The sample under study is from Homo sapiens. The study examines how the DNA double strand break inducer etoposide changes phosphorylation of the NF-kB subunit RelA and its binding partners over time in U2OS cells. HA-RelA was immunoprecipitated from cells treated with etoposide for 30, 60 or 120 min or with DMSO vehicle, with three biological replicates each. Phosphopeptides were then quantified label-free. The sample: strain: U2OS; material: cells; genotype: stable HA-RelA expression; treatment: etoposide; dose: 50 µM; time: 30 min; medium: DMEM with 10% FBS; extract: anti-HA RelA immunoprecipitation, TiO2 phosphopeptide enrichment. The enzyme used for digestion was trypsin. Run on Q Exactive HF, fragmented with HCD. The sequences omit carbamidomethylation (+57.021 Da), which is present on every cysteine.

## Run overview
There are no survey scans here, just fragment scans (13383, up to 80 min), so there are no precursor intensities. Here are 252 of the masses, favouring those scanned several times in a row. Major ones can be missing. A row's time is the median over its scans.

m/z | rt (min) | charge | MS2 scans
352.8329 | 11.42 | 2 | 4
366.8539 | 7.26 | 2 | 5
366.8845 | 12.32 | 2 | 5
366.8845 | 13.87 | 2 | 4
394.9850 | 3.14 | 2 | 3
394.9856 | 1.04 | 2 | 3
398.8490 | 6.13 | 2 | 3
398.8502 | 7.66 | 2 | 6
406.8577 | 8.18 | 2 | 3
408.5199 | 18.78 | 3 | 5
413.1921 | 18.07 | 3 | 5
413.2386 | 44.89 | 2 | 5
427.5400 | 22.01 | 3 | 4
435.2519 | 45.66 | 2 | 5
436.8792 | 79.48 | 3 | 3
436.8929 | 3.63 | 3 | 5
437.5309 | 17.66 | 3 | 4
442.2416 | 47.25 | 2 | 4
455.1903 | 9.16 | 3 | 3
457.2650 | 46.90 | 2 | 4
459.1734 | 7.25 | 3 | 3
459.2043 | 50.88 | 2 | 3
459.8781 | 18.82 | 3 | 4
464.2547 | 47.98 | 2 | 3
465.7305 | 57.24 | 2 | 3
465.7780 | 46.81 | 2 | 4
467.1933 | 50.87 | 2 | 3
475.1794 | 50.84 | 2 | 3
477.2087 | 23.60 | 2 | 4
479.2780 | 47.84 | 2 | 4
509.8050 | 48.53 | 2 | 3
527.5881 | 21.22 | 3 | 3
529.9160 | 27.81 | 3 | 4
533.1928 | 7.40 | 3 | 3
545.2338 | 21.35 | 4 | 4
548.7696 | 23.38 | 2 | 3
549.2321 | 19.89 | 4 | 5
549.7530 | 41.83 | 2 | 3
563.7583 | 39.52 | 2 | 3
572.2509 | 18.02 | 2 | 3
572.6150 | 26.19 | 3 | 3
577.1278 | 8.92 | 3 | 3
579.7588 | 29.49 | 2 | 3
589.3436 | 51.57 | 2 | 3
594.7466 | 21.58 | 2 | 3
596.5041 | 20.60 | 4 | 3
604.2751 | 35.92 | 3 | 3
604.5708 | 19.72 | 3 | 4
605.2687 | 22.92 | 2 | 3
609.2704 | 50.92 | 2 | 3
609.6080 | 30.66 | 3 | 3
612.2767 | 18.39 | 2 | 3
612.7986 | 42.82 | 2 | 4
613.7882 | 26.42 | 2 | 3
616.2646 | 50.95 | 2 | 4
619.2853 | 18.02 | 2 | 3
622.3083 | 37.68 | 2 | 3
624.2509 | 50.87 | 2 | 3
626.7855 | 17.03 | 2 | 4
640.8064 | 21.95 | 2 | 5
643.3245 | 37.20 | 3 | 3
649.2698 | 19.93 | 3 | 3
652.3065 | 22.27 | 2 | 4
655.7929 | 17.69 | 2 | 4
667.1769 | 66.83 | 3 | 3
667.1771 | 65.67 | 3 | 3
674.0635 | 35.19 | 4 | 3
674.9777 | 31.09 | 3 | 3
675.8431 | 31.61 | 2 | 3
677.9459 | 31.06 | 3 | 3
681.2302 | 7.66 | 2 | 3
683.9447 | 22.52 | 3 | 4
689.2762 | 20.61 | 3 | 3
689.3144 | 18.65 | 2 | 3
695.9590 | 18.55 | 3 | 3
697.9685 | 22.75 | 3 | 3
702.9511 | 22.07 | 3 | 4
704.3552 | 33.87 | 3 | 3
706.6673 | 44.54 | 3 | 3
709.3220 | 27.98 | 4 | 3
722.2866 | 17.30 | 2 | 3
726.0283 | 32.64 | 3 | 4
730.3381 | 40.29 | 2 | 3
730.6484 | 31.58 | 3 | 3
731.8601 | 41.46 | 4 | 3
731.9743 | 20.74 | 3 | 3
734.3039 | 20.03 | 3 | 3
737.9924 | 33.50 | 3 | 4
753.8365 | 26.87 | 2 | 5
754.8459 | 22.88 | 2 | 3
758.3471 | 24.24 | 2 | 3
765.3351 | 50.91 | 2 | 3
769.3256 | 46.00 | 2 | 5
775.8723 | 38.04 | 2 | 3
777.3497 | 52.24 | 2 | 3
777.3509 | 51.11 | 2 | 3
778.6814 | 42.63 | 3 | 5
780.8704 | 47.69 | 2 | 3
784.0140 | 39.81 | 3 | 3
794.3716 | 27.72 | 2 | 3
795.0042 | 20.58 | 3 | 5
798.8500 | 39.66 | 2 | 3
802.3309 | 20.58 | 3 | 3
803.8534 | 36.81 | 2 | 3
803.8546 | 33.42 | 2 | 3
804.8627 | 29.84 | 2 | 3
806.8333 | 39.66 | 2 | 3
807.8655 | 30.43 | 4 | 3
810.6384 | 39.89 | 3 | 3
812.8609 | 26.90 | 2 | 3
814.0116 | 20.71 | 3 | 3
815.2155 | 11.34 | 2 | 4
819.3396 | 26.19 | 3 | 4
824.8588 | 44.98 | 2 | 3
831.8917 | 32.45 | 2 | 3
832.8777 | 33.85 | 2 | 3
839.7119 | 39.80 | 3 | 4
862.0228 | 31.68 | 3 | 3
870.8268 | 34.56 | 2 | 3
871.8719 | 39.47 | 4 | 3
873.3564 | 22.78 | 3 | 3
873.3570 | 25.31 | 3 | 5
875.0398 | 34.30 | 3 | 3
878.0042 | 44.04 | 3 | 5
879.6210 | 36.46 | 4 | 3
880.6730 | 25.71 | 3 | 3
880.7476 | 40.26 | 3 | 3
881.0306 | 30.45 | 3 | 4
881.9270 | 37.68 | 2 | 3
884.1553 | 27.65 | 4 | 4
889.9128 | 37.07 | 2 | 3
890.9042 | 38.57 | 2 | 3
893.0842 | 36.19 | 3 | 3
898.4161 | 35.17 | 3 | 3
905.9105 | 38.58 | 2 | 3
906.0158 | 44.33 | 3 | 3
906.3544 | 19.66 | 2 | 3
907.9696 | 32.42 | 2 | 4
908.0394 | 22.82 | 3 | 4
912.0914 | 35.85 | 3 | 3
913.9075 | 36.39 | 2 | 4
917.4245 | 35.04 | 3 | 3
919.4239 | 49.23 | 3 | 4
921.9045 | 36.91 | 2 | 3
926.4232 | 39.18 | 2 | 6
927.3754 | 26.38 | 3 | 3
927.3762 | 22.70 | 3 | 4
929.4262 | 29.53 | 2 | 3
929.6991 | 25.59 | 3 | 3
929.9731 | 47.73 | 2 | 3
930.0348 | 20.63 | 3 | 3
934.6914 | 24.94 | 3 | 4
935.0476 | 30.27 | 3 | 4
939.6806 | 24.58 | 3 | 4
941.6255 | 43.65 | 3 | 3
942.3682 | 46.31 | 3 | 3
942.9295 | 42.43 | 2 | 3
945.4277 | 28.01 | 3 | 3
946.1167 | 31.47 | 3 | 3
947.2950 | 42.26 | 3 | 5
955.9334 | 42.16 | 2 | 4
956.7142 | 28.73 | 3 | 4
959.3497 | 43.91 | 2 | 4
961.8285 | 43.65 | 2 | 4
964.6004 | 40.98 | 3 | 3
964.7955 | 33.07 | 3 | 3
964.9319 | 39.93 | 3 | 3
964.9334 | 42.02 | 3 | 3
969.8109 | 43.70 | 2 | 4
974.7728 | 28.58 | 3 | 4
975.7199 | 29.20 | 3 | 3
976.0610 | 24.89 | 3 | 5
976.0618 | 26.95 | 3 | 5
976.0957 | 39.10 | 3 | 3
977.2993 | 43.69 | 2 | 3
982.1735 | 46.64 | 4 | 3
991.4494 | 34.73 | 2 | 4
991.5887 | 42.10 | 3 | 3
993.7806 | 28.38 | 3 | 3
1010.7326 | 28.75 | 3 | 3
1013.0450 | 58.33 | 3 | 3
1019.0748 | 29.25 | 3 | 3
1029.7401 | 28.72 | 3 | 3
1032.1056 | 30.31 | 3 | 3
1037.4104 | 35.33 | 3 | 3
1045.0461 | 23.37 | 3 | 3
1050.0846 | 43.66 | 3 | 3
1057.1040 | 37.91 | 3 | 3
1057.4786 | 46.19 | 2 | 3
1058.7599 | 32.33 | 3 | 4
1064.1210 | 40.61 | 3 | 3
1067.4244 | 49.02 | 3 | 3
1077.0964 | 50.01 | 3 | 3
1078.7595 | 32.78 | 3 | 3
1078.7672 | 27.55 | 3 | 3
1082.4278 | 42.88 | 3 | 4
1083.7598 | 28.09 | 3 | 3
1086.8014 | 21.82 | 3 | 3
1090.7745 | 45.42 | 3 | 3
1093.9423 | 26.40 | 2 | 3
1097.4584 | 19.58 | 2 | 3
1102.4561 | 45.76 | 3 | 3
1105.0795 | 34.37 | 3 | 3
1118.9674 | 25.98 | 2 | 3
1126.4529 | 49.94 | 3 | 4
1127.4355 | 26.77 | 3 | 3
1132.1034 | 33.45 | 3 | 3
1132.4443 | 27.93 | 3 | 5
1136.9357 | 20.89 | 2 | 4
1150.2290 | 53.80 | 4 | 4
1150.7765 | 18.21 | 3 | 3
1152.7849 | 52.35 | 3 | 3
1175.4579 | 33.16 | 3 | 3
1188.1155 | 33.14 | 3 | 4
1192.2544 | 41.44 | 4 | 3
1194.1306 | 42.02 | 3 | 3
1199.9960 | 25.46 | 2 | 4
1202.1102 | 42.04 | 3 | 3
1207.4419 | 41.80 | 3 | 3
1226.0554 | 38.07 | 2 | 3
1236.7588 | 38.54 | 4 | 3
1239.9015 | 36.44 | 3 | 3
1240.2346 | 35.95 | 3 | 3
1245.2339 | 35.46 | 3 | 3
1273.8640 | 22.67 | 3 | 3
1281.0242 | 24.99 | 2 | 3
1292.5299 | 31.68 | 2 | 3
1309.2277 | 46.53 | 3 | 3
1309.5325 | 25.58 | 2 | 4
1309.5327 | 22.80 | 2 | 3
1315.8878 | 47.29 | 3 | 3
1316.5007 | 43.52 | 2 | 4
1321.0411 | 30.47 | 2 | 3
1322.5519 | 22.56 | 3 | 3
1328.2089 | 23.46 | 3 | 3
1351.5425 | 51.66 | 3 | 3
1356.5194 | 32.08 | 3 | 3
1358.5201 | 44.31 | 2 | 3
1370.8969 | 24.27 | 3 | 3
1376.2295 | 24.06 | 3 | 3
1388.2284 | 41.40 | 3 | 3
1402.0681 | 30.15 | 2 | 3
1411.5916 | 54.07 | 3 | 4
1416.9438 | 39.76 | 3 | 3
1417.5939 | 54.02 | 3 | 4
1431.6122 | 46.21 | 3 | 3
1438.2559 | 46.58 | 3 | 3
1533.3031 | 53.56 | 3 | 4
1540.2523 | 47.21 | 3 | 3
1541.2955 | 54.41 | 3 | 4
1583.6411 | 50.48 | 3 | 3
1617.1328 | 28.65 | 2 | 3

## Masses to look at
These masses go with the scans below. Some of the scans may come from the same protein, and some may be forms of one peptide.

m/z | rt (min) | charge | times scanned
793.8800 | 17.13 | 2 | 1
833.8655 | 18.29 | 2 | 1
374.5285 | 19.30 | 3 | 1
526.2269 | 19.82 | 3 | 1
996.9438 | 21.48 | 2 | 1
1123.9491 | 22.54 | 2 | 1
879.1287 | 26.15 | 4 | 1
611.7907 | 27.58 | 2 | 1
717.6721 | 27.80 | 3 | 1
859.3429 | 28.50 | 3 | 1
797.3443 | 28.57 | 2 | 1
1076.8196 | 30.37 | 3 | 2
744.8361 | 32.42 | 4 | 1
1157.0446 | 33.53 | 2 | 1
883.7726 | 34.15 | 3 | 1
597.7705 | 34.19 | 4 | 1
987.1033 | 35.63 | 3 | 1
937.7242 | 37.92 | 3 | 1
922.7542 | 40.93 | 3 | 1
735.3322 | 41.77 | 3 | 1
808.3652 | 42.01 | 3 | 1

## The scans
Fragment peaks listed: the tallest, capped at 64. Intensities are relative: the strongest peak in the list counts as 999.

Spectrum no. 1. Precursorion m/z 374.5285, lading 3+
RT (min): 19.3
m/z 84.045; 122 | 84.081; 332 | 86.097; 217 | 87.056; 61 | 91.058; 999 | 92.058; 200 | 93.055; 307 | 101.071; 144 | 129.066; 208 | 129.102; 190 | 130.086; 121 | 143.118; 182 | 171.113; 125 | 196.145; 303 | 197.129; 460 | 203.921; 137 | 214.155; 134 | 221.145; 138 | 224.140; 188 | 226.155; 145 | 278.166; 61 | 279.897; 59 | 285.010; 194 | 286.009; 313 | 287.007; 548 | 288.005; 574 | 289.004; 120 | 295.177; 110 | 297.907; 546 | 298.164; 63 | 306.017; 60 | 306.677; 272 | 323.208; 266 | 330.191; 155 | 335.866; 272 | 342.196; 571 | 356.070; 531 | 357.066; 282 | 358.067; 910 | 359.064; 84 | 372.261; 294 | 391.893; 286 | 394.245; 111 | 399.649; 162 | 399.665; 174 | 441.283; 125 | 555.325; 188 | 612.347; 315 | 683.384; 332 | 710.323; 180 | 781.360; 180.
Peaks accounted for: 372.261 y(3) +PKK | 710.323 y(6) +GNS(ph) | 781.360 y(7) +A | 129.102 y(1)-H2O | 130.086 y(1)-NH3 | 441.283 y(4)-H3PO4 | 221.145 y(4)-H3PO4²⁺ | 555.325 y(5)-H3PO4 | 278.166 y(5)-H3PO4²⁺ | 612.347 y(6)-H3PO4 | 306.677 y(6)-H3PO4²⁺ | 683.384 y(7)-H3PO4 | 342.196 y(7)-H3PO4²⁺ | 224.140 b(2)-H2O | 323.208 b(3)-H2O | 394.245 b(4)-H2O | 101.071 a(1) | 214.155 a(2) | 84.045 Q-NH3 immonium | 84.081 K-NH3 immonium | 86.097 L/I immonium | 87.056 N immonium
Candidate: QLVAGNS(ph)PKK [99%]
Source protein: Ribosomal RNA processing protein 36 homolog (RRP36, Q96EU6)

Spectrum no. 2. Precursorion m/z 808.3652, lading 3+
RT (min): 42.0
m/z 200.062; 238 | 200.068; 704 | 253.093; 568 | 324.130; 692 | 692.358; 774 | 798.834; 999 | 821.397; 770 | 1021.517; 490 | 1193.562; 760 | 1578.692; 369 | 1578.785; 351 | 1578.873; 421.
Peaks accounted for: 692.358 y(6) | 821.397 y(7) +E | 1021.517 y(9) +SL | 1193.562 y(11) +GD | 253.093 b(2) +DH | 324.130 b(3) +A
Candidate: DHAPSIPTS(ph)PFGDSLESSTELR [55%]; DHAPS(ph)IPTSPFGDSLESSTELR [30%]; DHAPSIPT(ph)SPFGDSLESSTELR [5%]
Positional isomers that this scan does not fully resolve.
Source protein: Microtubule cross-linking factor 1 (MTCL1, Q9Y4B5)

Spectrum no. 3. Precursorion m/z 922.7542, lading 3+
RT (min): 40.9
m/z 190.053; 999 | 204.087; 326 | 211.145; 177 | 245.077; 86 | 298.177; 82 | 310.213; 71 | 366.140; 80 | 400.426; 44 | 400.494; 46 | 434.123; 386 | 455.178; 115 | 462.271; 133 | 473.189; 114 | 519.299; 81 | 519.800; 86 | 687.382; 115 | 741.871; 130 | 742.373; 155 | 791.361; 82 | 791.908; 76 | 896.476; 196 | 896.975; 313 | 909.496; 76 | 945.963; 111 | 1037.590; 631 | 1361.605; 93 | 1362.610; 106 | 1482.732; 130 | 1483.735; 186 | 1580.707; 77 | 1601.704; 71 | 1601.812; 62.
Peaks accounted for: 462.271 y(4) | 687.382 y(6) +PQ | 1037.590 y(9) +PPR | 519.299 y(9)²⁺ | 1580.707 y(14) | 190.053 b(1) +(ac)-M(ox) | 434.123 b(3) +ED | 1482.732 y(14)-H3PO4 | 741.871 y(14)-H3PO4²⁺ | 896.476 y(17)-H3PO4²⁺ | 211.145 internal-PL | 245.077 internal-ED | 298.177 internal-SPL | 310.213 internal-PLV | 473.189 internal-EDLD | 519.800 y(9)²⁺ iso1 | 742.373 y(14)-H3PO4²⁺ iso1 | 896.975 y(17)-H3PO4²⁺ iso1 | 1483.735 y(14)-H3PO4 iso1
Candidate: (ac)-M(ox)EDLDQSPLVSSSDS(ph)PPRPQPAFK [60%]; (ac)-M(ox)EDLDQSPLVSSS(ph)DSPPRPQPAFK [15%]; (ac)-M(ox)EDLDQSPLVSS(ph)SDSPPRPQPAFK [10%]; (ac)-M(ox)EDLDQSPLVS(ph)SSDSPPRPQPAFK [5%]
Positional isomers that this scan does not fully resolve.
Source protein: Reticulon-4 (RTN4, Q9NQC3)

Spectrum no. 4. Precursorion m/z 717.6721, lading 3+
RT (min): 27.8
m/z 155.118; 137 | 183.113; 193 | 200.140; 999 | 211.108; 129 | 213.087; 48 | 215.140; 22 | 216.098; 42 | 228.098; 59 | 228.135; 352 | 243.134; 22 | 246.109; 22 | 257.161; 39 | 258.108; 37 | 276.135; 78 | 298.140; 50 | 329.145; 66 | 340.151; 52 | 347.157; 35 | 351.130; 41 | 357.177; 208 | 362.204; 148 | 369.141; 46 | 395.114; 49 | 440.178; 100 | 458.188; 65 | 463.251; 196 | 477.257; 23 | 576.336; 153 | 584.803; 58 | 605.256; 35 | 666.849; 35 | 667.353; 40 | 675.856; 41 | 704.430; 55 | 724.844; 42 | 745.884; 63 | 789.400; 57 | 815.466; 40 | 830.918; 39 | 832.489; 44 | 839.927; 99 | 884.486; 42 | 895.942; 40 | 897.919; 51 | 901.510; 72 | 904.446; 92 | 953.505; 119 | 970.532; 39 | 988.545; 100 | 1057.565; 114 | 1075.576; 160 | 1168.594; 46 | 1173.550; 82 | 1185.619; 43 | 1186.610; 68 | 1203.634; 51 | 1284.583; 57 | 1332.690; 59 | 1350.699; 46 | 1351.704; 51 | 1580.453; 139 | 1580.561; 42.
Peaks accounted for: 362.204 y(3) +SQK | 463.251 y(4) +T | 576.336 y(5) +L | 704.430 y(6) +K | 832.489 y(7) +Q | 1173.550 y(10) +SSS(ph) | 724.844 y(12)²⁺ +FQ | 897.919 y(16)²⁺ | 228.135 b(2) +NL | 357.177 b(3) +E | 257.161 y(2)-H2O | 815.466 y(7)-NH3 | 901.510 y(8)-H3PO4 | 988.545 y(9)-H3PO4 | 1075.576 y(10)-H3PO4 | 1203.634 y(11)-H3PO4 | 1284.583 y(11)-NH3 | 1350.699 y(12)-H3PO4 | 675.856 y(12)-H3PO4²⁺ | 211.108 b(2)-NH3 | 340.151 b(3)-NH3 | 200.140 a(2) | 215.140 internal-LT | 216.098 internal-QS | 228.098 internal-SSA-H2O | 243.134 internal-LE | 246.109 internal-SSA | 276.135 internal-FQ | 347.157 internal-TSSA | 1351.704 y(12)-H3PO4 iso1
Candidate: NLETSSAFQSSS(ph)QKLTSQK [75%]; NLETSSAFQSS(ph)SQKLTSQK [20%]
Positional isomers that this scan does not fully resolve.
Source protein: Zinc finger protein 281 (ZNF281, Q9Y2X9)

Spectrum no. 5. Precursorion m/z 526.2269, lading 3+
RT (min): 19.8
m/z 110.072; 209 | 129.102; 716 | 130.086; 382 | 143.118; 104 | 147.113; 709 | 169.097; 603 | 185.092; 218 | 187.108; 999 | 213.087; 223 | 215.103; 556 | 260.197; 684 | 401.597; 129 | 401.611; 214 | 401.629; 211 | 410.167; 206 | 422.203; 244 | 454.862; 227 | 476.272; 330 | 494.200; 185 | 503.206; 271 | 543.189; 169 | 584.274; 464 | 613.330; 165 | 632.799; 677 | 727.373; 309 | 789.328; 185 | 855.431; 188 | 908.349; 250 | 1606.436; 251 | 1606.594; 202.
Peaks accounted for: 147.113 y(1) +K | 260.197 y(2) +I | 476.272 y(4) +SE | 613.330 y(5) +H | 727.373 y(6) +N | 855.431 y(7) +Q | 454.862 y(11)³⁺ | 215.103 b(2) +VD | 129.102 y(1)-H2O | 130.086 y(1)-NH3 | 584.274 y(10)-H3PO4²⁺ | 632.799 y(11)-H3PO4²⁺ | 187.108 a(2) | 185.092 internal-DP-CO | 213.087 internal-DP | 110.072 H immonium
Candidate: VDPDS(ph)QQNHSEIK [99%]
Source protein: Nucleolar and spindle-associated protein 1 (NUSAP1, Q9BXS6)

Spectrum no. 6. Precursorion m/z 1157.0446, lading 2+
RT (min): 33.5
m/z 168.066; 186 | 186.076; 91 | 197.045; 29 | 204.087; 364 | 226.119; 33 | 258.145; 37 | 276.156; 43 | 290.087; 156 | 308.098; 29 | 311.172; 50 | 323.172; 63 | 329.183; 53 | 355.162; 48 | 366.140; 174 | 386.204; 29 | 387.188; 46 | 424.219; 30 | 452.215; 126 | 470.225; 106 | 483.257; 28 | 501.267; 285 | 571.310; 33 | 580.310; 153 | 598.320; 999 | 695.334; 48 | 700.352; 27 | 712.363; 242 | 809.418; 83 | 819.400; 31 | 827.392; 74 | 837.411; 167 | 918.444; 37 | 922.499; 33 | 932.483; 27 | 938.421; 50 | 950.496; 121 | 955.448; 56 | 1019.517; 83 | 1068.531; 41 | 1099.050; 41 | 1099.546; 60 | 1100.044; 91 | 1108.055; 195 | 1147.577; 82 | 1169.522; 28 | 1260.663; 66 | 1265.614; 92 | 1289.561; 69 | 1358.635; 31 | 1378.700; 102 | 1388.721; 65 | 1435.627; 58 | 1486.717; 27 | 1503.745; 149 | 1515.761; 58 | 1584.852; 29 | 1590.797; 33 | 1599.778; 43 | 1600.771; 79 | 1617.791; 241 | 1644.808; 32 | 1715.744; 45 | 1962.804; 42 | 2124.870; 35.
Peaks accounted for: 276.156 y(2) +EK | 501.267 y(4) +PQ | 598.320 y(5) +P | 712.363 y(6) +N | 827.392 y(7) +D | 955.448 y(8) +Q | 1068.531 y(9) +L | 329.183 b(3) +LSQ | 571.310 b(5) +LE | 700.352 b(6) +E | 837.411 b(7) +H | 950.496 b(8) +L | 1358.635 b(11) +S(ph)QL | 258.145 y(2)-H2O | 386.204 y(3)-H2O | 387.188 y(3)-NH3 | 483.257 y(4)-H2O | 580.310 y(5)-H2O | 695.334 y(6)-NH3 | 938.421 y(8)-NH3 | 1265.614 y(11)-H3PO4 | 1378.700 y(12)-H3PO4 | 1515.761 y(13)-H3PO4 | 1644.808 y(14)-H3PO4 | 311.172 b(3)-H2O | 819.400 b(7)-H2O | 932.483 b(8)-H2O | 1019.517 b(9)-H3PO4 | 1147.577 b(10)-H3PO4 | 1260.663 b(11)-H3PO4 | 1388.721 b(12)-H3PO4 | 1503.745 b(13)-H3PO4 | 1617.791 b(14)-H3PO4 | 809.418 a(7) | 922.499 a(8) | 1108.055 parent-H3PO4²⁺ | 226.119 internal-PQ | 323.172 internal-PPQ | 355.162 internal-PQE | 452.215 internal-PPQE
Candidate: LSQLEEHLS(ph)QLQDNPPQEK [99%]
Source protein: Nuclear mitotic apparatus protein 1 (NUMA1, Q14980)

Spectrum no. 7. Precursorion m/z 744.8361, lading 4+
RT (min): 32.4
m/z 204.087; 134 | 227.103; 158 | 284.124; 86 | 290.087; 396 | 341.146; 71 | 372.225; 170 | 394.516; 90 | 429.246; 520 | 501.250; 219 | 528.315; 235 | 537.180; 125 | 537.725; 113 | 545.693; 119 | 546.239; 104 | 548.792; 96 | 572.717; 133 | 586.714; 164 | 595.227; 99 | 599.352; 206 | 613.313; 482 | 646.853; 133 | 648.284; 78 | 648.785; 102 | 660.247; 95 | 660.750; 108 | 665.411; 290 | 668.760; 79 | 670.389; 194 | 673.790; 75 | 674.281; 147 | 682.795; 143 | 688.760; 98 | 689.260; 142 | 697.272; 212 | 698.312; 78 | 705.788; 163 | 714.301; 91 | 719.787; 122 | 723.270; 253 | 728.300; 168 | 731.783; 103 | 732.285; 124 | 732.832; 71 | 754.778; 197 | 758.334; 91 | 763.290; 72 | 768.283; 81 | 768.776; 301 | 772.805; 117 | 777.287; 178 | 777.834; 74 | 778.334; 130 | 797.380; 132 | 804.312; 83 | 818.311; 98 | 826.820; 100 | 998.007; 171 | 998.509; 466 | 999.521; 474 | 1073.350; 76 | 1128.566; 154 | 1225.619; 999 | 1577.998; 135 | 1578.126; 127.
Peaks accounted for: 372.225 y(3) +PQK | 429.246 y(4) +G | 528.315 y(5) +V | 599.352 y(6) +A | 670.389 y(7) +A | 999.521 y(11) | 1128.566 y(12) +E | 1225.619 y(13) +P | 613.313 y(13)²⁺ | 545.693 b(8)²⁺ | 595.227 b(9)²⁺ +V | 668.760 b(10)²⁺ +F | 697.272 b(11)²⁺ +G | 777.287 b(12)²⁺ +C | 826.820 b(13)²⁺ +V | 1073.350 b(8)-NH3 | 537.180 b(8)-NH3²⁺ | 546.239 b(9)-H3PO4²⁺ | 586.714 b(9)-NH3²⁺ | 660.247 b(10)-NH3²⁺ | 648.284 b(11)-H3PO4²⁺ | 688.760 b(11)-NH3²⁺ | 728.300 b(12)-H3PO4²⁺ | 768.283 b(12)-H2O²⁺ | 768.776 b(12)-NH3²⁺ | 777.834 b(13)-H3PO4²⁺ | 818.311 b(13)-NH3²⁺ | 227.103 internal-PE | 284.124 internal-PEG | 341.146 internal-PEGG | 648.785 b(11)-H3PO4²⁺ iso1 | 660.750 b(10)-NH3²⁺ iso1 | 689.260 b(11)-NH3²⁺ iso1 | 778.334 b(13)-H3PO4²⁺ iso1
Candidate: QDCRS(ph)PHEVFGCVVPEGGSQAAVGPQK [99%]
Source protein: EZH inhibitory protein (EZHIP, Q86X51)

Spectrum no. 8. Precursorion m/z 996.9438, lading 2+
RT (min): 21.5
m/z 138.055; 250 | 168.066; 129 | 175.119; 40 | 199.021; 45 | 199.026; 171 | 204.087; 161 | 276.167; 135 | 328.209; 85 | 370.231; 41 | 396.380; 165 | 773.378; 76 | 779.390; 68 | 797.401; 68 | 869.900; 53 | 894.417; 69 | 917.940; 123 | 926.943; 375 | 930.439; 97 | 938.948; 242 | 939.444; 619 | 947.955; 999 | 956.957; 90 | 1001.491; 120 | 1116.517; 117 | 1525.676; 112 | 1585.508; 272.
Peaks accounted for: 175.119 y(1) +R | 276.167 y(2) +T | 773.378 y(7) | 1001.491 y(9) +VE | 1116.517 y(10) +D | 370.231 b(3) +GRR | 1525.676 y(14)-H3PO4 | 779.390 b(7)-H3PO4 | 894.417 b(8)-H3PO4 | 947.955 parent-H3PO4²⁺
Candidate: GRRPS(ph)QDDVEAAPEETR [90%]
Source protein: ATP-dependent DNA helicase Q4 (RECQL4, O94761)

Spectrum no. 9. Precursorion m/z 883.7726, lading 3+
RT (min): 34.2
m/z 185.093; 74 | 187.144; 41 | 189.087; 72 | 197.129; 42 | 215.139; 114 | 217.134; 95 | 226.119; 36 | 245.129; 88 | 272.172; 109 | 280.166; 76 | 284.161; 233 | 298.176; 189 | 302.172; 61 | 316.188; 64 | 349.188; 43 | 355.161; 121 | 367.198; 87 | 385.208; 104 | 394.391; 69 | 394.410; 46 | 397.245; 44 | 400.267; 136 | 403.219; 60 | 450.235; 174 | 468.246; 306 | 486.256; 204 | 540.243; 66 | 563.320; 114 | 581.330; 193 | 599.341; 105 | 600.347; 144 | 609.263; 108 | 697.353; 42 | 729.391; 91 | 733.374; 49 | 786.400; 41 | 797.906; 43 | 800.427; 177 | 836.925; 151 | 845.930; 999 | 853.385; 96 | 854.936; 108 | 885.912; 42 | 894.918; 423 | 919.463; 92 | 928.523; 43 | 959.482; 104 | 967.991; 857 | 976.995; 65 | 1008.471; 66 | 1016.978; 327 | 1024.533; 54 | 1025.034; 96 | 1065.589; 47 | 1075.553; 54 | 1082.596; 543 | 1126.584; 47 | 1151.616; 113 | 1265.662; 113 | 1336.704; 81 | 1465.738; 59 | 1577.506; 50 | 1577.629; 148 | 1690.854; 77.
Peaks accounted for: 272.172 y(2) +PR | 400.267 y(3) +K | 600.347 y(5) +AE | 729.391 y(6) +E | 800.427 y(7) +A | 928.523 y(8) +K | 1082.596 y(10) +PG | 894.918 y(17)²⁺ | 1016.978 y(19)²⁺ +PF | 189.087 b(2) +ST | 302.172 b(3) +L | 403.219 b(4) +T | 1151.616 y(11)-H3PO4 | 1265.662 y(12)-H3PO4 | 1336.704 y(13)-H3PO4 | 1465.738 y(14)-H3PO4 | 733.374 y(14)-H3PO4²⁺ | 1690.854 y(17)-H3PO4 | 845.930 y(17)-H3PO4²⁺ | 885.912 y(17)-H2O²⁺ | 919.463 y(18)-H3PO4²⁺ | 967.991 y(19)-H3PO4²⁺ | 1008.471 y(19)-NH3²⁺ | 1024.533 y(20)-H3PO4²⁺ | 284.161 b(3)-H2O | 385.208 b(4)-H2O | 486.256 b(5)-H2O | 599.341 b(6)-H2O | 187.144 internal-TL-CO | 197.129 internal-TL-H2O | 215.139 internal-TL | 217.134 internal-PF-CO | 226.119 internal-PGA | 245.129 internal-PF | 298.176 internal-TLT-H2O | 316.188 internal-TLT | 355.161 internal-PGAE | 540.243 internal-PGAEAN | 1025.034 y(20)-H3PO4²⁺ iso1
Candidate: STLTTLPFPGAEANS(ph)PGKAEAEKPR [99%]
Source protein: Macrophage immunometabolism regulator (MACIR, Q96GV9)

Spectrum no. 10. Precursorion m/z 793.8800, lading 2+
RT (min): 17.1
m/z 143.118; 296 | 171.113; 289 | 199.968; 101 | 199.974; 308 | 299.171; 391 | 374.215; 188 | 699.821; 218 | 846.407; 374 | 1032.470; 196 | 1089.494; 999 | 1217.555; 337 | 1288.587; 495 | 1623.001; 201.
Peaks accounted for: 374.215 y(3) +AQR | 846.407 y(7) | 1032.470 y(9) +GE | 1089.494 y(10) +G | 1217.555 y(11) +Q | 1288.587 y(12) +A | 171.113 b(2) +AV | 299.171 b(3) +Q | 699.821 y(13)-H2O²⁺ | 143.118 a(2)
Candidate: AVQAQGGESQQEAQR [99%]
Source protein: Nuclear mitotic apparatus protein 1 (NUMA1, Q14980)

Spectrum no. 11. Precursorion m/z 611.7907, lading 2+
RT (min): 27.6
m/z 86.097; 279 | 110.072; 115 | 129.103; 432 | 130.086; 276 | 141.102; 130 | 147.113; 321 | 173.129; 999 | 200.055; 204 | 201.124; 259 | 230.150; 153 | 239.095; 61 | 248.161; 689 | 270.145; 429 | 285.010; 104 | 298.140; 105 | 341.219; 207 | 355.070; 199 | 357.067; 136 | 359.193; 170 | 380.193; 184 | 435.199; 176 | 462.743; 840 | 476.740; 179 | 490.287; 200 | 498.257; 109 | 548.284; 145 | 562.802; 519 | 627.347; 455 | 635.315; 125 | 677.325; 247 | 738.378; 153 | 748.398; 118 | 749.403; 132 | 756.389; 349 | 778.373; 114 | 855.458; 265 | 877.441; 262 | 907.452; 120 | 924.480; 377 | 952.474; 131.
Peaks accounted for: 147.113 y(1) +K | 248.161 y(2) +T | 490.287 y(4) +LE | 627.347 y(5) +H | 756.389 y(6) +E | 855.458 y(7) +V | 201.124 b(2) +SL | 129.103 y(1)-H2O | 130.086 y(1)-NH3 | 230.150 y(2)-H2O | 359.193 y(3)-H2O | 738.378 y(6)-H2O | 924.480 y(8)-H3PO4 | 462.743 y(8)-H3PO4²⁺ | 270.145 b(3)-H3PO4 | 498.257 b(5)-H3PO4 | 635.315 b(6)-H3PO4 | 748.398 b(7)-H3PO4 | 877.441 b(8)-H3PO4 | 173.129 a(2) | 562.802 parent-H3PO4²⁺ | 380.193 internal-EHL | 86.097 L/I immonium | 110.072 H immonium
Candidate: SLS(ph)VEHLETK [99%]
Source protein: Tyrosine-protein phosphatase non-receptor type 3 (PTPN3, P26045)

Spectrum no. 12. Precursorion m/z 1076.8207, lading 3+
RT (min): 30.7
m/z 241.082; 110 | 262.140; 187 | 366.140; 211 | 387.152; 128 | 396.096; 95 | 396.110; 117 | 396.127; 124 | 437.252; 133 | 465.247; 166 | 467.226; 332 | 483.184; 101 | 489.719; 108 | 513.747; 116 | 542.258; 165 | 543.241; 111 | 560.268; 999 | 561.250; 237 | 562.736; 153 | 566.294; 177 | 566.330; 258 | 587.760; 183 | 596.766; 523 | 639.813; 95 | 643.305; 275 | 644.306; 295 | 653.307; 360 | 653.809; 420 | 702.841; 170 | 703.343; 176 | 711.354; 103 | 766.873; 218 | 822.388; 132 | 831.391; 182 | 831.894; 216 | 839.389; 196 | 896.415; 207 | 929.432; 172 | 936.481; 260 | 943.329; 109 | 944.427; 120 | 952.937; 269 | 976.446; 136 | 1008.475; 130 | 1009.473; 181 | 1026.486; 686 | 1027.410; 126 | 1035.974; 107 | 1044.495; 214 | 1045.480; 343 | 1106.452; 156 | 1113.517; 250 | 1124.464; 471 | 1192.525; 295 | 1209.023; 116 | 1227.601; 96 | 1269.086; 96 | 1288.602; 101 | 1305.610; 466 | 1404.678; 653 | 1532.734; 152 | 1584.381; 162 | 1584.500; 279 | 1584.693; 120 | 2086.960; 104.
Peaks accounted for: 262.140 y(2) +DK | 560.268 y(5) +PSN | 1027.410 y(9) | 1124.464 y(10) +P | 562.736 y(10)²⁺ | 465.247 b(4) | 566.294 b(5) +T | 839.389 b(8) +SGE | 976.446 b(9) +H | 1192.525 b(11) +SE | 596.766 b(11)²⁺ | 1305.610 b(12) +L | 653.307 b(12)²⁺ | 1404.678 b(13) +V | 702.841 b(13)²⁺ | 1532.734 b(14) +Q | 766.873 b(14)²⁺ | 831.391 b(15)²⁺ +E | 952.937 b(17)²⁺ +EN | 1009.473 b(18)²⁺ +L | 542.258 y(5)-H2O | 543.241 y(5)-NH3 | 643.305 y(6)-H3PO4 | 929.432 y(9)-H3PO4 | 1026.486 y(10)-H3PO4 | 1106.452 y(10)-H2O | 513.747 y(10)-H3PO4²⁺ | 1113.517 y(11)-H3PO4 | 1045.480 b(10)-H2O | 587.760 b(11)-H2O²⁺ | 644.306 b(12)-H2O²⁺ | 822.388 b(15)-H2O²⁺ | 944.427 b(17)-NH3²⁺ | 2086.960 b(19)-H2O | 437.252 a(4) | 387.152 internal-QEE | 467.226 internal-DLHT | 483.184 internal-EHSE | 653.809 b(12)²⁺ iso1 | 703.343 b(13)²⁺ iso1 | 831.894 b(15)²⁺ iso1
Candidate: VDLHTSGEHSELVQEENLSPGTQT(ph)PSNDK [95%]
Source protein: Zinc finger protein 281 (ZNF281, Q9Y2X9)

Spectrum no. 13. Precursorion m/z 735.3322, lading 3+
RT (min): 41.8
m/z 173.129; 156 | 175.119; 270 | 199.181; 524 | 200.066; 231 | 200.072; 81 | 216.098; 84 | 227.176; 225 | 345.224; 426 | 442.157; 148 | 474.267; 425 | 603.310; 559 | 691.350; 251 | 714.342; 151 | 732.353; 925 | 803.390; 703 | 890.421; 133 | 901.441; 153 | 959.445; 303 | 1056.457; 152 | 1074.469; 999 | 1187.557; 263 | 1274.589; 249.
Peaks accounted for: 175.119 y(1) +R | 345.224 y(3) +GL | 474.267 y(4) +E | 603.310 y(5) +E | 732.353 y(6) +E | 803.390 y(7) +A | 890.421 y(8) +S | 227.176 b(2) +IL | 714.342 y(6)-H2O | 959.445 y(9)-H3PO4 | 1074.469 y(10)-H3PO4 | 1187.557 y(11)-H3PO4 | 1274.589 y(12)-H3PO4 | 901.441 b(8)-H2O | 199.181 a(2) | 216.098 internal-QS
Candidate: ILQSQDFSLDS(ph)SAEEEGLR [95%]
Source protein: EEIG family member 2 (EEIG2, Q5T8I3)

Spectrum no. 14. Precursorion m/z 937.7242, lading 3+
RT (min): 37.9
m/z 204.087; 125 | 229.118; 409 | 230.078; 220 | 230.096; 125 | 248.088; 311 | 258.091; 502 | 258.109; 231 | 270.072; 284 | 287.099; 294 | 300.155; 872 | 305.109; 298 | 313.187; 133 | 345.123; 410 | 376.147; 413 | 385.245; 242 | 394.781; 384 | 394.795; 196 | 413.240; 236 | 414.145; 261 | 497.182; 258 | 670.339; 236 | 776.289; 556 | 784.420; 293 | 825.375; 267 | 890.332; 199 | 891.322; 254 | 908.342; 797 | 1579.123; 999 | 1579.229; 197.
Peaks accounted for: 248.088 y(2) +DN | 305.109 y(3) +G | 376.147 y(4) +A | 908.342 y(9) | 229.118 b(2) +VE | 300.155 b(3) +A | 413.240 b(4) +L | 670.339 b(6) +QE | 230.078 y(2)-H2O | 287.099 y(3)-H2O | 890.332 y(9)-H2O | 891.322 y(9)-NH3 | 385.245 a(4) | 230.096 internal-PC-CO | 258.091 internal-PC | 258.109 internal-QE | 313.187 internal-ALQ | 345.123 internal-PCS
Candidate: VEALQEGPGGCGATAQS(ph)PLPCSSTAGDN [85%]; VEALQEGPGGCGAT(ph)AQSPLPCSSTAGDN [5%]
Positional isomers that this scan does not fully resolve.
Source protein: Isoform 2 of Jerky protein homolog (JRK, O75564-2)

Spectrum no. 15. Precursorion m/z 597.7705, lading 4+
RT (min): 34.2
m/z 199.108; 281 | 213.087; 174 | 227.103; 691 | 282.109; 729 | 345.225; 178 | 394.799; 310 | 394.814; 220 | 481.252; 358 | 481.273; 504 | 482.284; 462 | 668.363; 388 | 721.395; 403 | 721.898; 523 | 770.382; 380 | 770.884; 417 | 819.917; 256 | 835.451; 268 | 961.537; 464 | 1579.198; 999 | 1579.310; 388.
Peaks accounted for: 345.225 y(3) +AVR | 482.284 y(4) +H | 668.363 y(5) +W | 961.537 y(8) +PPV | 481.273 y(8)²⁺ | 770.382 y(13)²⁺ | 819.917 y(14)²⁺ +V | 721.395 y(13)-H3PO4²⁺ | 835.451 y(15)-H3PO4²⁺ | 721.898 y(13)-H3PO4²⁺ iso1 | 770.884 y(13)²⁺ iso1
Candidate: SGS(ph)PDPEVPSRAS(ph)PPVWHAVR [70%]; S(ph)GSPDPEVPSRAS(ph)PPVWHAVR [10%]; SGS(ph)PDPEVPS(ph)RASPPVWHAVR [5%]
Positional isomers that this scan does not fully resolve.
Source protein: EZH inhibitory protein (EZHIP, Q86X51)

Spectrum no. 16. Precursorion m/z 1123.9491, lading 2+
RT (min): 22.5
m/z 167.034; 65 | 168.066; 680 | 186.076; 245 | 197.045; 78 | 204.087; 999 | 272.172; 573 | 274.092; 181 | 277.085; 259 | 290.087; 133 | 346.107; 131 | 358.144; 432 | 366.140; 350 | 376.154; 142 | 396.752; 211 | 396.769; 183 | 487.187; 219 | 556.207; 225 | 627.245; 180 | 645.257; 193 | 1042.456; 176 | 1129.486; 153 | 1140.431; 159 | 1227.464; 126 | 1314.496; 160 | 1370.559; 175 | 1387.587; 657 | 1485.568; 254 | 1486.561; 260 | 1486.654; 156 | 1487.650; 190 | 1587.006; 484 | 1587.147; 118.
Peaks accounted for: 272.172 y(2) +PR | 1140.431 y(10) | 1227.464 y(11) +S | 1314.496 y(12) +S | 1485.568 y(14) +GN | 376.154 b(3) +EVM(ox) | 1042.456 y(10)-H3PO4 | 1129.486 y(11)-H3PO4 | 1387.587 y(14)-H3PO4 | 1486.654 y(15)-H3PO4 | 358.144 b(3)-H2O | 487.187 b(4)-H2O | 645.257 b(6)-H2O | 1486.561 y(14) iso1 | 1487.650 y(15)-H3PO4 iso1
Candidate: EVM(ox)ESAVGNSSGSGQNEES(ph)PR [90%]
Source protein: F-box only protein 28 (FBXO28, Q9NVF7)

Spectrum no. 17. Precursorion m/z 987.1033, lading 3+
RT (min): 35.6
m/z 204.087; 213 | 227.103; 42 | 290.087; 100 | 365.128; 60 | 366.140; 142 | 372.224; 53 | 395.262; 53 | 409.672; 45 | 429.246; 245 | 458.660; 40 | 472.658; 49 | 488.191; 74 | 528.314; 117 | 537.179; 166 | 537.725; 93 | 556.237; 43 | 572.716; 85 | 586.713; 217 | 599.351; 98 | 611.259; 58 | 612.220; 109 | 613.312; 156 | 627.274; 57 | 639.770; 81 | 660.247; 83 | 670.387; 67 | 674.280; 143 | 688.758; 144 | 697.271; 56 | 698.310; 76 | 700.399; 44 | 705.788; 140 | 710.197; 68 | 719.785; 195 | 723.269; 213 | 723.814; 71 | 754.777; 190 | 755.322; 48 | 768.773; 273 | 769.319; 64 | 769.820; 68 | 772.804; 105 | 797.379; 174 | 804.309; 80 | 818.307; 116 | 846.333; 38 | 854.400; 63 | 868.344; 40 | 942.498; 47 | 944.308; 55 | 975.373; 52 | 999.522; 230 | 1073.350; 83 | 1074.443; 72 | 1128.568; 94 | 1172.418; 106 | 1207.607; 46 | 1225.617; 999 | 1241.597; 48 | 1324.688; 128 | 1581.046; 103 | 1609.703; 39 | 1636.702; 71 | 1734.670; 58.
Compared with scan 7, this peptide measures about 17.03 Da lighter. The peaks in common include that scan's y(4), y(5), y(6), y(7), y(11), y(12), y(13) and y(13)²⁺. Moved by the same mass, divided by the ion's charge: that scan's b(8)²⁺ to 537.179, b(9)²⁺ to 586.713, b(10)²⁺ to 660.247, b(11)²⁺ to 688.758, b(12)²⁺ to 768.773.
Peaks accounted for: 372.224 y(3) +PQK | 429.246 y(4) +G | 528.314 y(5) +V | 599.351 y(6) +A | 670.387 y(7) +A | 942.498 y(10) +GSQ | 999.522 y(11) +G | 1128.568 y(12) +E | 1225.617 y(13) +P | 613.312 y(13)²⁺ | 1324.688 y(14) +V | 710.197 b(5) | 944.308 b(7) +PH | 472.658 b(7)²⁺ | 1073.350 b(8) +E | 537.179 b(8)²⁺ | 1172.418 b(9) +V | 586.713 b(9)²⁺ | 660.247 b(10)²⁺ +F | 688.758 b(11)²⁺ +G | 768.773 b(12)²⁺ +C | 818.307 b(13)²⁺ +V | 1734.670 b(14) +V | 1207.607 y(13)-H2O | 612.220 b(5)-H3PO4 | 846.333 b(7)-H3PO4 | 975.373 b(8)-H3PO4 | 488.191 b(8)-H3PO4²⁺ | 1074.443 b(9)-H3PO4 | 537.725 b(9)-H3PO4²⁺ | 611.259 b(10)-H3PO4²⁺ | 639.770 b(11)-H3PO4²⁺ | 719.785 b(12)-H3PO4²⁺ | 769.319 b(13)-H3PO4²⁺ | 1636.702 b(14)-H3PO4 | 227.103 internal-PE | 365.128 internal-FGC | 556.237 internal-PEGGSQ | 769.820 b(13)-H3PO4²⁺ iso1
Candidate: (pyro)-QDCRS(ph)PHEVFGCVVPEGGSQAAVGPQK [99%]
Source protein: EZH inhibitory protein (EZHIP, Q86X51)

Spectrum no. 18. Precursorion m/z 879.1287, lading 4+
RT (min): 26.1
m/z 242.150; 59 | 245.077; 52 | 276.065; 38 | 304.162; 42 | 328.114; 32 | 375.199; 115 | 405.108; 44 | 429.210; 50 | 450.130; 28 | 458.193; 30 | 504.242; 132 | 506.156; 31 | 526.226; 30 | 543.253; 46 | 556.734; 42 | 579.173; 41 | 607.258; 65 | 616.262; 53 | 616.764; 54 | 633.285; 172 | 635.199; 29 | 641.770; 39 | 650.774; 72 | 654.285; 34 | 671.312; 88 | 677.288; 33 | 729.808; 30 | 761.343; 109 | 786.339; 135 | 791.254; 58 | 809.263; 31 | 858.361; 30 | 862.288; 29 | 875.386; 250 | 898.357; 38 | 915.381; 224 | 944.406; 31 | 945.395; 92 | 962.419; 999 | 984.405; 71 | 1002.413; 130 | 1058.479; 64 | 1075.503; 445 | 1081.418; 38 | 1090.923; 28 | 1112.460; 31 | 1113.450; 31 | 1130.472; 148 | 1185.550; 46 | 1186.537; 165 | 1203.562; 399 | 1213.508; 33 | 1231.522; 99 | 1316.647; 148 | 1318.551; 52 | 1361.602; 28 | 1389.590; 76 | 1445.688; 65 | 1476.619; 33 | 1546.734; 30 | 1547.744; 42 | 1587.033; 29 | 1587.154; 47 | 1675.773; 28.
Peaks accounted for: 304.162 y(2) +ER | 375.199 y(3) +A | 504.242 y(4) +E | 633.285 y(5) +E | 761.343 y(6) +Q | 875.386 y(7) +N | 962.419 y(8) +S | 1075.503 y(9) +I | 1203.562 y(10) +Q | 1316.647 y(11) +I | 1445.688 y(12) +E | 1546.734 y(13) +T | 1675.773 y(14) +E | 429.210 b(4) | 543.253 b(5) +N | 671.312 b(6) +Q | 786.339 b(7) +D | 915.381 b(8) +E | 458.193 b(8)²⁺ | 1002.413 b(9) +S | 1130.472 b(10) +Q | 1231.522 b(11) +T | 616.262 b(11)²⁺ | 1318.551 b(12) +S | 1389.590 b(13) +A | 1476.619 b(14) +S | 858.361 y(7)-NH3 | 944.406 y(8)-H2O | 945.395 y(8)-NH3 | 1058.479 y(9)-NH3 | 1185.550 y(10)-H2O | 1186.537 y(10)-NH3 | 526.226 b(5)-NH3 | 654.285 b(6)-NH3 | 898.357 b(8)-NH3 | 984.405 b(9)-H2O | 1112.460 b(10)-H2O | 1113.450 b(10)-NH3 | 556.734 b(10)-H2O²⁺ | 1213.508 b(11)-H2O | 607.258 b(11)-H2O²⁺ | 650.774 b(12)-H2O²⁺ | 729.808 b(14)-H2O²⁺ | 1361.602 a(13) | 242.150 internal-IQ | 245.077 internal-DE | 276.065 internal-CD | 405.108 internal-CDE | 450.130 internal-SSCD | 506.156 internal-CDET | 616.764 b(11)²⁺ iso1 | 1547.744 y(13) iso1
Candidate: KGNENQDESQTSASSCDETEIQISNQEEAER [99%]
Source protein: Nucleolar and spindle-associated protein 1 (NUSAP1, Q9BXS6)

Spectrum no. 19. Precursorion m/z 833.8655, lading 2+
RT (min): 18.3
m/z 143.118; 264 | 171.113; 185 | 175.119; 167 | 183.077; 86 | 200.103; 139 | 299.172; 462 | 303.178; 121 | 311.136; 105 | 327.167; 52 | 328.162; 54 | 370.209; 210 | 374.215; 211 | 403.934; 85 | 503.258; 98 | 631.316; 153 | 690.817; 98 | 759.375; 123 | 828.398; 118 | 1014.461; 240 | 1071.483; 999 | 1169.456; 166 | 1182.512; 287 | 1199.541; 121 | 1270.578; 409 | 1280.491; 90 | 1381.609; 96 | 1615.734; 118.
Compared with scan 10, the neutral mass is about 79.97 Da heavier. Shared peaks include that scan's b(2), b(3) and y(3). Moved by the same mass: scan 10's y(10) to 1169.456.
Peaks accounted for: 175.119 y(1) +R | 303.178 y(2) +Q | 374.215 y(3) +A | 503.258 y(4) +E | 631.316 y(5) +Q | 759.375 y(6) +Q | 1169.456 y(10) | 171.113 b(2) +AV | 299.172 b(3) +Q | 370.209 b(4) +A | 828.398 y(7)-H3PO4 | 1014.461 y(9)-H3PO4 | 1071.483 y(10)-H3PO4 | 1199.541 y(11)-H3PO4 | 1280.491 y(11)-NH3 | 1270.578 y(12)-H3PO4 | 143.118 a(2) | 200.103 internal-QA | 328.162 internal-QAQ
Candidate: AVQAQGGES(ph)QQEAQR [99%]
Source protein: Nuclear mitotic apparatus protein 1 (NUMA1, Q14980)

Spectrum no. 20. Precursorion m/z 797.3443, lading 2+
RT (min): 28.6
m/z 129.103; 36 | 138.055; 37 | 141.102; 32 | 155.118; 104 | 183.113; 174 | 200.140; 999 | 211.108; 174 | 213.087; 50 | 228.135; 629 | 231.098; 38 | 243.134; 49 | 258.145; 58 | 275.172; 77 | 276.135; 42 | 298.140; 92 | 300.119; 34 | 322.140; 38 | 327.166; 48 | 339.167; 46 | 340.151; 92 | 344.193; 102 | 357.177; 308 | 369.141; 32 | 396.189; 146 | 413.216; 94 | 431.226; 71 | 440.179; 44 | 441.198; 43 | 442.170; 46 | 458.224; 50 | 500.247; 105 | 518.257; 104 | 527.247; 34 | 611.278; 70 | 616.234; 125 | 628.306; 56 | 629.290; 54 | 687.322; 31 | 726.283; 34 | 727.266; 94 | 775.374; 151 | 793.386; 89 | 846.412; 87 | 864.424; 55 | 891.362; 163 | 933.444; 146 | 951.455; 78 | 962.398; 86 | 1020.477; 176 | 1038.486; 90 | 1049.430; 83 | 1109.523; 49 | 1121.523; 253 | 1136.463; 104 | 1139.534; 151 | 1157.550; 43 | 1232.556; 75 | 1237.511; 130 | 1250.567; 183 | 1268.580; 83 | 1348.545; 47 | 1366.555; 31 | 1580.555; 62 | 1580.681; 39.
Peaks accounted for: 275.172 y(2) +QK | 442.170 y(3) +S(ph) | 616.234 y(5) +SS | 891.362 y(7) +FQ | 962.398 y(8) +A | 1049.430 y(9) +S | 1136.463 y(10) +S | 1237.511 y(11) +T | 1366.555 y(12) +E | 228.135 b(2) +NL | 357.177 b(3) +E | 458.224 b(4) +T | 129.103 y(1)-H2O | 258.145 y(2)-NH3 | 344.193 y(3)-H3PO4 | 431.226 y(4)-H3PO4 | 518.257 y(5)-H3PO4 | 726.283 y(6)-H2O | 727.266 y(6)-NH3 | 793.386 y(7)-H3PO4 | 864.424 y(8)-H3PO4 | 951.455 y(9)-H3PO4 | 1038.486 y(10)-H3PO4 | 1139.534 y(11)-H3PO4 | 1268.580 y(12)-H3PO4 | 1348.545 y(12)-H2O | 211.108 b(2)-NH3 | 339.167 b(3)-H2O | 340.151 b(3)-NH3 | 441.198 b(4)-NH3 | 527.247 b(5)-H2O | 200.140 a(2) | 213.087 internal-ET-H2O | 231.098 internal-ET | 243.134 internal-LE | 276.135 internal-FQ
Candidate: NLETSSAFQSSS(ph)QK [98%]
Source protein: Zinc finger protein 281 (ZNF281, Q9Y2X9)

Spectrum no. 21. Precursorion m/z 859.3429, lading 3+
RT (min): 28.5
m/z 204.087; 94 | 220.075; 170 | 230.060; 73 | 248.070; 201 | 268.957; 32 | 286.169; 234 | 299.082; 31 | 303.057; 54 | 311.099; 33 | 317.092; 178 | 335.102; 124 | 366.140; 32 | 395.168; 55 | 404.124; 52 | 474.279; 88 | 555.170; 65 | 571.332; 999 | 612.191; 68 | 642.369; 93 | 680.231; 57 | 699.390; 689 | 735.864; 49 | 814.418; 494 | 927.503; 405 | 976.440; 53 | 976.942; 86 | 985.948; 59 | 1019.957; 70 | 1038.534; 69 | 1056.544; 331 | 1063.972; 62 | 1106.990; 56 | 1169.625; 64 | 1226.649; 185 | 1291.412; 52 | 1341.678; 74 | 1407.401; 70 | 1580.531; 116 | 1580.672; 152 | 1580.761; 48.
Peaks accounted for: 474.279 y(5) | 571.332 y(6) +P | 286.169 y(6)²⁺ | 642.369 y(7) +A | 699.390 y(8) +G | 814.418 y(9) +D | 927.503 y(10) +L | 1056.544 y(11) +E | 1169.625 y(12) +L | 1226.649 y(13) +G | 1341.678 y(14) +D | 735.864 y(15)²⁺ +E | 248.070 b(2) +CS | 335.102 b(3) +S | 680.231 b(8) | 1407.401 b(15) | 1038.534 y(11)-H2O | 230.060 b(2)-H2O | 317.092 b(3)-H2O | 404.124 b(4)-H2O | 220.075 a(2)
Candidate: CSSSSGGGSS(ph)GDEDGLELDGAPGGGKR [45%]; CSSSSGGGS(ph)SGDEDGLELDGAPGGGKR [45%]
Positional isomers that this scan does not fully resolve.
Source protein: Protein RCC2 (RCC2, Q9P258)

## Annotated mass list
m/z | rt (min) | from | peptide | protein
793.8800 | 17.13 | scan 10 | AVQAQGGESQQEAQR | NUMA1
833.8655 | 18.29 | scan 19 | AVQAQGGES(ph)QQEAQR | NUMA1
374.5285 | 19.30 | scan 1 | QLVAGNS(ph)PKK | RRP36
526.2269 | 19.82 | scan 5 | VDPDS(ph)QQNHSEIK | NUSAP1
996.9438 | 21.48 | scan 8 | GRRPS(ph)QDDVEAAPEETR | RECQL4
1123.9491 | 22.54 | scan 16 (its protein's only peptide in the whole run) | EVM(ox)ESAVGNSSGSGQNEES(ph)PR | FBXO28 (rests on one peptide)
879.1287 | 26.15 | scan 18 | KGNENQDESQTSASSCDETEIQISNQEEAER | NUSAP1
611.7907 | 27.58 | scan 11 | SLS(ph)VEHLETK | PTPN3
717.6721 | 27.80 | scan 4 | NLETSSAFQSSS(ph)QKLTSQK (site uncertain) | ZNF281
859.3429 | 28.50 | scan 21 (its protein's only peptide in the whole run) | CSSSSGGGSS(ph)GDEDGLELDGAPGGGKR (site uncertain) | RCC2 (rests on one peptide)
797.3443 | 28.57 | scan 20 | NLETSSAFQSSS(ph)QK | ZNF281
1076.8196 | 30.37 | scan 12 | VDLHTSGEHSELVQEENLSPGTQT(ph)PSNDK | ZNF281
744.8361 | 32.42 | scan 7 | QDCRS(ph)PHEVFGCVVPEGGSQAAVGPQK | EZHIP
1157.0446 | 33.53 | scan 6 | LSQLEEHLS(ph)QLQDNPPQEK | NUMA1
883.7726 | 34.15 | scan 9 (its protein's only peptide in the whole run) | STLTTLPFPGAEANS(ph)PGKAEAEKPR | MACIR (rests on one peptide)
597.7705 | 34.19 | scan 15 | SGS(ph)PDPEVPSRAS(ph)PPVWHAVR (site uncertain) | EZHIP
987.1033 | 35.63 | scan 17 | (pyro)-QDCRS(ph)PHEVFGCVVPEGGSQAAVGPQK | EZHIP
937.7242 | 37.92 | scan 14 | VEALQEGPGGCGATAQS(ph)PLPCSSTAGDN (site uncertain) | JRK
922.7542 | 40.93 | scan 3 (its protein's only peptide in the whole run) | (ac)-M(ox)EDLDQSPLVSSSDS(ph)PPRPQPAFK (site uncertain) | RTN4 (rests on one peptide)
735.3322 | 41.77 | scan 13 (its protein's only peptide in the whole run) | ILQSQDFSLDS(ph)SAEEEGLR | EEIG2 (rests on one peptide)
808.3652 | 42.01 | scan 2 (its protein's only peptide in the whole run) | DHAPSIPTS(ph)PFGDSLESSTELR (site uncertain) | MTCL1 (rests on one peptide)

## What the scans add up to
- Scans 4, 12 and 20: 3 peptides of Zinc finger protein 281 (ZNF281, Q9Y2X9). These scans cover residues 633-661 and 774-792 of its 895 residues.
- Scans 5 and 18: 2 peptides of Nucleolar and spindle-associated protein 1 (NUSAP1, Q9BXS6). These scans cover residues 49-79 and 97-109 of its 441 residues.
- Scans 6, 10 and 19: 2 peptides of Nuclear mitotic apparatus protein 1 (NUMA1, Q14980). These scans cover residues 387-405 and 1574-1588 of its 2115 residues.
- Scans 7, 15 and 17: 2 peptides of EZH inhibitory protein (EZHIP, Q86X51). These scans cover residues 101-127 and 385-405 of its 503 residues.